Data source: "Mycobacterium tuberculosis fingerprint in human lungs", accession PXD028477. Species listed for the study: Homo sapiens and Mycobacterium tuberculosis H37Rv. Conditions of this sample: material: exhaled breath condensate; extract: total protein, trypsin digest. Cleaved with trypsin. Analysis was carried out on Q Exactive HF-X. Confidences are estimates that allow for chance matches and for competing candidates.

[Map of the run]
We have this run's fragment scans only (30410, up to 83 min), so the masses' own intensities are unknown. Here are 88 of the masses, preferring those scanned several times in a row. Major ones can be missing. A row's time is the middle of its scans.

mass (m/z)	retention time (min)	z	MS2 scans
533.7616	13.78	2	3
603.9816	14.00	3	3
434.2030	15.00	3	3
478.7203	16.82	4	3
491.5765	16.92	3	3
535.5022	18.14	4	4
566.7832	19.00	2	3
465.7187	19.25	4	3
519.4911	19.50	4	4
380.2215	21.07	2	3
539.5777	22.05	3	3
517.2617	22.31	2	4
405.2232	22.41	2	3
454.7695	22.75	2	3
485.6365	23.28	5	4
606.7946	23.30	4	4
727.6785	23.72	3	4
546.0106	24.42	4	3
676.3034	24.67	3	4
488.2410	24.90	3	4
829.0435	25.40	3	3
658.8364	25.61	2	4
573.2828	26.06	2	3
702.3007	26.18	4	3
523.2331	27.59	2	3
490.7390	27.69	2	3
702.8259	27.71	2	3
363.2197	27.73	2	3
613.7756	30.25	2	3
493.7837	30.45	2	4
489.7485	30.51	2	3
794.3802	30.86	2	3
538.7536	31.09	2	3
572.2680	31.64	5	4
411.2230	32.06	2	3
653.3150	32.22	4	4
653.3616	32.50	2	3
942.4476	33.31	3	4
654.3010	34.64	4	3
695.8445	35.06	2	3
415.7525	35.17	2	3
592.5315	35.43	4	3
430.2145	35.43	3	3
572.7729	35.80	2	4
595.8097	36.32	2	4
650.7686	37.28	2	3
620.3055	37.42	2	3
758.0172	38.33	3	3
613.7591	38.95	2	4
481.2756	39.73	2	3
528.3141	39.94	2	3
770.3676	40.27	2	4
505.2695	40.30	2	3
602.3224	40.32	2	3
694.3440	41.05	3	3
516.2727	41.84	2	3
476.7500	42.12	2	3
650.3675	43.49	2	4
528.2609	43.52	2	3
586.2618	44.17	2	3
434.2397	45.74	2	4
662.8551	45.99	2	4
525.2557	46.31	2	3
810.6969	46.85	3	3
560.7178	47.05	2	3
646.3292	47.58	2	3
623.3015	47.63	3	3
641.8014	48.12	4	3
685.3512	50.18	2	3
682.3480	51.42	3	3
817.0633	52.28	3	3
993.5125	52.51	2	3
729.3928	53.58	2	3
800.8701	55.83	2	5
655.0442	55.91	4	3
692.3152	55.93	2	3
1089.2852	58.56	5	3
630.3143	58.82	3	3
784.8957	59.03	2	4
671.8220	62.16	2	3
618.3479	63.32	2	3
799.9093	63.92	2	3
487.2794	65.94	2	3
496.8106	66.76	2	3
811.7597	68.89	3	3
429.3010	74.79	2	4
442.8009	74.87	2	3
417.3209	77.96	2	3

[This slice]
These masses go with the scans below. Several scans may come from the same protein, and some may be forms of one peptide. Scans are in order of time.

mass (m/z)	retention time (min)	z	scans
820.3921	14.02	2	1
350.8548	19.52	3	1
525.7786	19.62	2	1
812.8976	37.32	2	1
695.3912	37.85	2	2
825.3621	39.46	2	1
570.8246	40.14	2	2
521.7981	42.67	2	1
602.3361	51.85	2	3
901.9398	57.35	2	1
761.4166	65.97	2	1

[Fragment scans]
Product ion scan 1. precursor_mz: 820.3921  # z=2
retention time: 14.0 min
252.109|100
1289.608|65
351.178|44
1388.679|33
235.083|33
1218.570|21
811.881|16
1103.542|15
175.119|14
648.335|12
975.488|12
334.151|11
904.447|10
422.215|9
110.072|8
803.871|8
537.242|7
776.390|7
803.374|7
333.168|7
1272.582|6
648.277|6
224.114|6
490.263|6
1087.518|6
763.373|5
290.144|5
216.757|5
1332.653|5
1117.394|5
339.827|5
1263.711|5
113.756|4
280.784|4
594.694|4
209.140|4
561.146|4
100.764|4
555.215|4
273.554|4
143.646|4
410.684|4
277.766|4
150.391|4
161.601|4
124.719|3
Putative peptide: NHVADQAQQSATVDR (prob. 99%)
From: ATP synthase subunit b-delta (atpFH, P9WPV3)
Peaks accounted for:
mz,ion
175.12,y1
290.14,y2
490.26,y4
648.34,y6
776.39,y7
904.45,y8
975.49,y9
1103.54,y10
1218.57,y11
1289.61,y12
1388.68,y13
763.37,y14++
252.11,b2
351.18,b3
422.22,b4
537.24,b5
1272.58,y12-NH3
235.08,b2-NH3
333.17,b3-H2O
334.15,b3-NH3
648.28,b6-NH3
224.11,a2
811.88,parent-NH3++
110.07,Imm-H

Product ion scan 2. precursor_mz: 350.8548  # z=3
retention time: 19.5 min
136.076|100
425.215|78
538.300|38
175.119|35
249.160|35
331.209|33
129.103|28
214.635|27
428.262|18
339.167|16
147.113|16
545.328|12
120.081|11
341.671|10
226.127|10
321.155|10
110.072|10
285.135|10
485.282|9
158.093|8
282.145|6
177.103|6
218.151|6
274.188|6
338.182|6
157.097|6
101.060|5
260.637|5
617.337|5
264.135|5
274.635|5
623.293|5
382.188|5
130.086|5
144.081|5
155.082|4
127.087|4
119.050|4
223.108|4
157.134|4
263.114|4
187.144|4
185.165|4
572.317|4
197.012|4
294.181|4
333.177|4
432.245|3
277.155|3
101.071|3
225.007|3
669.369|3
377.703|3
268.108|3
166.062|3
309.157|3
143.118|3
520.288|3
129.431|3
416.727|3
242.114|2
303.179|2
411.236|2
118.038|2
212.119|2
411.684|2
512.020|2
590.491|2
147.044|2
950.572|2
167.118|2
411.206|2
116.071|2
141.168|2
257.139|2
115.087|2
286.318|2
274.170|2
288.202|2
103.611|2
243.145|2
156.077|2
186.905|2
Putative peptide: FHPPSGPGVR (prob. 99%)
From: Biotin-dependent acyl-coenzyme A carboxylase alpha3 subunit (accA3, P96890)
Peaks accounted for:
mz,ion
175.12,y1
274.19,y2
331.21,y3
428.26,y4
214.64,y4++
485.28,y5
243.15,y5++
572.32,y6
669.37,y7
285.14,b2
382.19,b3
623.29,b6
158.09,y1-NH3
411.24,y4-NH3
274.64,b5-H2O++
257.14,a2
242.11,int. PSG
264.14,int. PPS-H2O
282.15,int. PPS
339.17,int. PPSG
110.07,Imm-H
120.08,Imm-F

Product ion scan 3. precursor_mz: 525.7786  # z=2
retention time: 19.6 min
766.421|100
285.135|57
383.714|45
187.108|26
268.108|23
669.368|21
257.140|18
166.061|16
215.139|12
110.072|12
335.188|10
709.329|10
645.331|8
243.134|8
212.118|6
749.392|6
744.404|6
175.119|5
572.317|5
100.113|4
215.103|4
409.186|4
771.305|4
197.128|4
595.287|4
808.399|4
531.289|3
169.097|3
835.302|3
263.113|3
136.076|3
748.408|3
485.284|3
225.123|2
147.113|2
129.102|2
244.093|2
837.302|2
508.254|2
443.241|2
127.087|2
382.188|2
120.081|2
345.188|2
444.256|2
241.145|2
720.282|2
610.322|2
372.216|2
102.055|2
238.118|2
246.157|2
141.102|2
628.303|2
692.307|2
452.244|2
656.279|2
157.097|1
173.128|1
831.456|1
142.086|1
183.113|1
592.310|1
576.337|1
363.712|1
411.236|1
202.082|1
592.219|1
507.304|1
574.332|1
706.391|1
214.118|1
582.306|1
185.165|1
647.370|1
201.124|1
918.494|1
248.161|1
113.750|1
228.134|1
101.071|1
Same neutral mass as scan 2, in a different charge state and at about the same time. Recurring here: that scan's b2, b3, y1, y5, y6 and y7.
Putative peptide: FHPPSGPGVR (prob. 99%)
From: Biotin-dependent acyl-coenzyme A carboxylase alpha3 subunit (accA3, P96890)
Peaks accounted for:
mz,ion
175.12,y1
485.28,y5
572.32,y6
669.37,y7
335.19,y7++
766.42,y8
383.71,y8++
452.24,y9++
285.14,b2
382.19,b3
411.24,y4-NH3
748.41,y8-H2O
749.39,y8-NH3
443.24,y9-H2O++
257.14,a2
129.10,int. GV-CO
157.10,int. GV
110.07,Imm-H
120.08,Imm-F

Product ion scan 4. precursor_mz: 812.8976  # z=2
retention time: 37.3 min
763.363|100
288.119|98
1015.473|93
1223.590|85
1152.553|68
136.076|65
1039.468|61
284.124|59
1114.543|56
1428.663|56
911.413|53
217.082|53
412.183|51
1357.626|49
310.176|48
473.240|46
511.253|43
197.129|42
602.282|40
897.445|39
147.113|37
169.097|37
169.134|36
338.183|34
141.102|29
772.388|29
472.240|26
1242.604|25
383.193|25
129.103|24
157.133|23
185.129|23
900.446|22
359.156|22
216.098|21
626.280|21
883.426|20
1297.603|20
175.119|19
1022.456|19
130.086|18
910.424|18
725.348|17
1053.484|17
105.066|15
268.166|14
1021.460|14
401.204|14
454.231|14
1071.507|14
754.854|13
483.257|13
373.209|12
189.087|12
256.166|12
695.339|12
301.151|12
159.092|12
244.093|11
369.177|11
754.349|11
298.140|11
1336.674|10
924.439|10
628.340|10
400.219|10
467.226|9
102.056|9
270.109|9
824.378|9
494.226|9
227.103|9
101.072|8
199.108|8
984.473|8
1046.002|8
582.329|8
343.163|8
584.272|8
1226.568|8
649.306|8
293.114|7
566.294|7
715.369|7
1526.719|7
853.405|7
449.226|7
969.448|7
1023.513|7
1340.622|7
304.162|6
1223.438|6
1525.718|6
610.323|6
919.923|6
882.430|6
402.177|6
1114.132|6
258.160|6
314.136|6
Putative peptide: VPADQVDQGIEYYK (prob. 99%)
From: Uncharacterized protein Rv2557 (Rv2557, P9WLA5)
Peaks accounted for:
mz,ion
147.11,y1
310.18,y2
473.24,y3
602.28,y4
715.37,y5
772.39,y6
900.45,y7
1015.47,y8
1114.54,y9
1242.60,y10
1357.63,y11
1428.66,y12
1525.72,y13
763.36,y13++
197.13,b2
268.17,b3
383.19,b4
511.25,b5
610.32,b6
725.35,b7
853.41,b8
910.42,b9
1023.51,b10
1152.55,b11
129.10,y1-H2O
130.09,y1-NH3
584.27,y4-H2O
882.43,y7-H2O
883.43,y7-NH3
754.85,y13-NH3++
494.23,b5-NH3
1297.60,b12-H2O
169.13,a2
483.26,a5
582.33,a6
141.10,int. PA-CO
169.10,int. PA
216.10,int. DQ-CO
244.09,int. DQ
284.12,int. PAD
293.11,int. EY
343.16,int. DQV
412.18,int. PADQ
626.28,int. PADQVD
101.07,Imm-Q
102.06,Imm-E
136.08,Imm-Y
1526.72,y13 isotope

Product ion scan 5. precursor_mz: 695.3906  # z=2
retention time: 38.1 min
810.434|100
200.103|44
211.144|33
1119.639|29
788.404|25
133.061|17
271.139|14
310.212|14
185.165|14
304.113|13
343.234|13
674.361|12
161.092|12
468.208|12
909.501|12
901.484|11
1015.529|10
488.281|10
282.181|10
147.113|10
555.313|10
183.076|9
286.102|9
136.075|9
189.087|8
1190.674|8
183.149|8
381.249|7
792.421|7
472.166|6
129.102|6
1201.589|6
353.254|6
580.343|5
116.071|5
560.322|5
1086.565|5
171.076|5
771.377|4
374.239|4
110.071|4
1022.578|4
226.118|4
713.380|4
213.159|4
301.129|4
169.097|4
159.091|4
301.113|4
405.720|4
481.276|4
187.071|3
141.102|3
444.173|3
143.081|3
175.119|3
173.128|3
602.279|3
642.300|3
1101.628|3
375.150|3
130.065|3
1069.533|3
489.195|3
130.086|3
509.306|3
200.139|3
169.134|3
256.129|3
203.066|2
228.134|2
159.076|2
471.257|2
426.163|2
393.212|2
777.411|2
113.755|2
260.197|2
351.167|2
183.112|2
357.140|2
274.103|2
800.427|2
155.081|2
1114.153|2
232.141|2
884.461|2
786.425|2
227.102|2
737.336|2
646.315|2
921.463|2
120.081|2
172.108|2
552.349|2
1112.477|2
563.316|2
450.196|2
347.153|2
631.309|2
Putative peptide: AQAPLVPGTPDPVK (prob. 99%)
From: Biotin-dependent acyl-coenzyme A carboxylase alpha3 subunit (accA3, P96890)
Peaks accounted for:
mz,ion
147.11,y1
343.23,y3
555.31,y5
713.38,y7
810.43,y8
405.72,y8++
909.50,y9
1022.58,y10
1119.64,y11
560.32,y11++
1190.67,y12
200.10,b2
271.14,b3
481.28,b5
580.34,b6
129.10,y1-H2O
130.09,y1-NH3
792.42,y8-H2O
1101.63,y11-H2O
183.08,b2-NH3
351.17,b4-NH3
563.32,b6-NH3
172.11,a2
552.35,a6
141.10,int. AP-CO
155.08,int. PG
159.08,int. GT
169.10,int. AP
183.15,int. PL-CO
185.17,int. LV-CO
211.14,int. PL
213.16,int. LV
256.13,int. PGT
282.18,int. APL
310.21,int. PLV
381.25,int. APLV
468.21,int. PGTPD
Another precursor seems to contribute: TSDANINWNNLK (2+, m/z 695.34): b2 189.09, y2 260.20, b3 304.11, y3 374.24, b4 375.15, y4 488.28, b5 489.20, b6 602.28, y5 674.36, y6 788.40, y7 901.48, y8 1015.53, y9 1086.57, y10 1201.59

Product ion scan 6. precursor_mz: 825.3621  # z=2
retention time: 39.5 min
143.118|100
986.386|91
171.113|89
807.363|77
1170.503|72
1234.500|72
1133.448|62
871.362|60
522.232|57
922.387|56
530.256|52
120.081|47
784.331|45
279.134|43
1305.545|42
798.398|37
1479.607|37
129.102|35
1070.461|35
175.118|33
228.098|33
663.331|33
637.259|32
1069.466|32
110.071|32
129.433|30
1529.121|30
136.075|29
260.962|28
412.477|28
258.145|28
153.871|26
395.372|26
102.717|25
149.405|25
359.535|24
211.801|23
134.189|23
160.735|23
Putative peptide: AVSSATFDSFDAM(ox)ER (prob. 99%)
From: Uncharacterized protein Rv2557 (Rv2557, P9WLA5)
Peaks accounted for:
mz,ion
175.12,y1
522.23,y4
637.26,y5
784.33,y6
871.36,y7
986.39,y8
1133.45,y9
1234.50,y10
1305.55,y11
1479.61,y13
171.11,b2
258.15,b3
807.36,y7-CH4SO
922.39,y8-CH4SO
1170.50,y10-CH4SO
143.12,a2
120.08,Imm-F

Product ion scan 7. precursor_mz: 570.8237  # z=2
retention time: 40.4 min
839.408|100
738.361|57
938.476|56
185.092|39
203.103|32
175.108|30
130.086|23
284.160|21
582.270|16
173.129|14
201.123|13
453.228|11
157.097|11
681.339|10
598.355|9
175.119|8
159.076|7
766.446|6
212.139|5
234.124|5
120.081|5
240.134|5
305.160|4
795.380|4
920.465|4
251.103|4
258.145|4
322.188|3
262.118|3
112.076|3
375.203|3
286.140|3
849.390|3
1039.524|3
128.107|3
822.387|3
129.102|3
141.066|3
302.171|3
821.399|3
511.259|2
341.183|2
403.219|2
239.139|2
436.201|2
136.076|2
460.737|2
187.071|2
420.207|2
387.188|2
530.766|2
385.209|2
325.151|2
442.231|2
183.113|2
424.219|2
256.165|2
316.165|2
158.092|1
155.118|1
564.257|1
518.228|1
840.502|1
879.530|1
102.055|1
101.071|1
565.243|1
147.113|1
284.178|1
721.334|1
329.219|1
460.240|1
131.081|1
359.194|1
Putative peptide: NFLPAPGPVTK (prob. 90%)
From: Biotin-dependent acyl-coenzyme A carboxylase alpha3 subunit (accA3, P96890)
Peaks accounted for:
mz,ion
147.11,y1
598.36,y6
766.45,y8
879.53,y9
262.12,b2
375.20,b3
129.10,y1-H2O
130.09,y1-NH3
329.22,y3-H2O
234.12,a2
120.08,Imm-F

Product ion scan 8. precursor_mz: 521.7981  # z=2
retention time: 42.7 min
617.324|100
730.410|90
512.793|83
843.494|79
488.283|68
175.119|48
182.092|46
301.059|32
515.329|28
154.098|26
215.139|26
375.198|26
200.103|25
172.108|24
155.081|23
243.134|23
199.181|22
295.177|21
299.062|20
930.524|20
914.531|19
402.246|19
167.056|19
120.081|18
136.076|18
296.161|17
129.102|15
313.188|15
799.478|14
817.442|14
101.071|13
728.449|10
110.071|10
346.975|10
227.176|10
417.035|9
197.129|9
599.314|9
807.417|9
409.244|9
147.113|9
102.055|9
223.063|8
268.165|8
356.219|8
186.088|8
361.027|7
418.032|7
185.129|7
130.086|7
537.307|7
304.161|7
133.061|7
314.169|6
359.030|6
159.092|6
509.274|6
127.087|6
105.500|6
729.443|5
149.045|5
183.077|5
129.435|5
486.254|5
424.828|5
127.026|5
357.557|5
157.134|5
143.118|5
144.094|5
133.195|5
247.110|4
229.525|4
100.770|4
Putative peptide: QALLELAER (prob. 99%)
From: ATP synthase subunit b-delta (atpFH, P9WPV3)
Peaks accounted for:
mz,ion
175.12,y1
304.16,y2
375.20,y3
488.28,y4
617.32,y5
730.41,y6
843.49,y7
914.53,y8
200.10,b2
313.19,b3
599.31,y5-H2O
182.09,b2-H2O
183.08,b2-NH3
295.18,b3-H2O
296.16,b3-NH3
409.24,b4-NH3
537.31,b5-H2O
101.07,a1
172.11,a2
512.79,parent-H2O++
157.13,int. AL-CO
185.13,int. AL
199.18,int. LL-CO
215.14,int. LE-CO
227.18,int. LL
243.13,int. LE
314.17,int. ELA
356.22,int. LLE
102.06,Imm-E

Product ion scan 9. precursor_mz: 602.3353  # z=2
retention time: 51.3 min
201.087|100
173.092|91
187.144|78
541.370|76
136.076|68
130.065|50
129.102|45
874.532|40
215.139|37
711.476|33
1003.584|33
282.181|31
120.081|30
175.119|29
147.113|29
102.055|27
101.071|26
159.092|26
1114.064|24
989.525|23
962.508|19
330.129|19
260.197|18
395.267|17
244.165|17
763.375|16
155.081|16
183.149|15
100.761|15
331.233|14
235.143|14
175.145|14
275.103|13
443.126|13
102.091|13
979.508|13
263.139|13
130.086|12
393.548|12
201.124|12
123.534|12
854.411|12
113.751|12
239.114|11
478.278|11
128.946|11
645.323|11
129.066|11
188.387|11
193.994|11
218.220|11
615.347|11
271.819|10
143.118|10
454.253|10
Putative peptide: AEEYGLPIAIK (prob. 99%)
From: Biotin-dependent acyl-coenzyme A carboxylase alpha3 subunit (accA3, P96890)
Peaks accounted for:
mz,ion
147.11,y1
260.20,y2
331.23,y3
541.37,y5
711.48,y7
874.53,y8
1003.58,y9
201.09,b2
330.13,b3
129.10,y1-H2O
130.09,y1-NH3
173.09,a2
282.18,int. PIA
395.27,int. LPIA
102.06,Imm-E
136.08,Imm-Y

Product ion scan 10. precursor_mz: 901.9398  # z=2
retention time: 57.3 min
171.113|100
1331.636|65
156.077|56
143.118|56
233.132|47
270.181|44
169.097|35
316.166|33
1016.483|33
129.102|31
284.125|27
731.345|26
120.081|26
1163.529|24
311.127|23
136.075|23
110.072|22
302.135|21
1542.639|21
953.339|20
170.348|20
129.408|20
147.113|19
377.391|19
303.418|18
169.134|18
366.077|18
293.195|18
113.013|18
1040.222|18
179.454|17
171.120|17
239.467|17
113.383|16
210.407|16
Putative peptide: AVVSDPAFIGDANGFSVH (prob. 90%)
From: Biotin-dependent acyl-coenzyme A carboxylase alpha3 subunit (accA3, P96890)
Peaks accounted for:
mz,ion
156.08,y1
731.35,y7
1016.48,y10
1331.64,y13
171.11,b2
270.18,b3
143.12,a2
169.10,int. PA
284.13,int. DPA
302.14,int. VSD
316.17,int. PAF
110.07,Imm-H
120.08,Imm-F

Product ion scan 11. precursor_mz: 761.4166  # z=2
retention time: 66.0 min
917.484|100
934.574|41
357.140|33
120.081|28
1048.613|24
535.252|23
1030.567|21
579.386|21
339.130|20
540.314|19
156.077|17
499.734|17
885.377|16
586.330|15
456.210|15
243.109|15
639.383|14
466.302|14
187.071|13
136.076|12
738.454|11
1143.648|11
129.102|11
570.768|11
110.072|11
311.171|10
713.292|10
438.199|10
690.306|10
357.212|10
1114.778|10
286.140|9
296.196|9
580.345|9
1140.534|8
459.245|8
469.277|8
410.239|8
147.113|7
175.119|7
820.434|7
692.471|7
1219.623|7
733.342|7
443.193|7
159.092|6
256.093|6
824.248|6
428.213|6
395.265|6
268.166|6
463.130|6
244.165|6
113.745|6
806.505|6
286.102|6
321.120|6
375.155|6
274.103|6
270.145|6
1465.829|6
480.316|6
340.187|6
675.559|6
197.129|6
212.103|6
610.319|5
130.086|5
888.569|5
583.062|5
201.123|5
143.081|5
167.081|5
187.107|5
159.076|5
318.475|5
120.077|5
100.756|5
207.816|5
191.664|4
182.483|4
Putative peptide: ADSTVNPVVVALLSH (prob. 99%)
From: ATP synthase subunit b-delta (atpFH, P9WPV3)
Peaks accounted for:
mz,ion
156.08,y1
243.11,y2
469.28,y4
540.31,y5
639.38,y6
738.45,y7
934.57,y9
1048.61,y10
187.07,b2
274.10,b3
375.16,b4
256.09,b3-H2O
357.14,b4-H2O
456.21,b5-H2O
159.08,a2
296.20,int. PVV
311.17,int. VNP
395.27,int. PVVV
410.24,int. VNPV
466.30,int. PVVVA
579.39,int. PVVVAL
110.07,Imm-H

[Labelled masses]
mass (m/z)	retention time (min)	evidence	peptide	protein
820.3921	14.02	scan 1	NHVADQAQQSATVDR	atpFH
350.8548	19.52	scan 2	FHPPSGPGVR	accA3
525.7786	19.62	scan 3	FHPPSGPGVR	accA3
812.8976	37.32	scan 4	VPADQVDQGIEYYK	Rv2557
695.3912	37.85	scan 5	AQAPLVPGTPDPVK	accA3
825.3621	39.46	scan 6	AVSSATFDSFDAM(ox)ER	Rv2557
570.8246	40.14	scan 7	NFLPAPGPVTK	accA3
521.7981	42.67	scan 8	QALLELAER	atpFH
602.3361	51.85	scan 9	AEEYGLPIAIK	accA3
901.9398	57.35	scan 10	AVVSDPAFIGDANGFSVH	accA3
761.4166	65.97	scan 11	ADSTVNPVVVALLSH	atpFH

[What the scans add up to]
- Scans 1, 8 and 11: 3 peptides of ATP synthase subunit b-delta (atpFH, P9WPV3). These scans cover residues 135-149, 277-285 and 334-348 of its 446 residues.
- Scans 2, 3, 5, 7, 9 and 10: 5 peptides of Biotin-dependent acyl-coenzyme A carboxylase alpha3 subunit (accA3, P96890). These scans cover residues 136-149, 158-168, 356-376 and 433-450 of its 600 residues.
- Scans 4 and 6: 2 peptides of Uncharacterized protein Rv2557 (Rv2557, P9WLA5). These scans cover residues 131-144 and 171-185 of its 224 residues.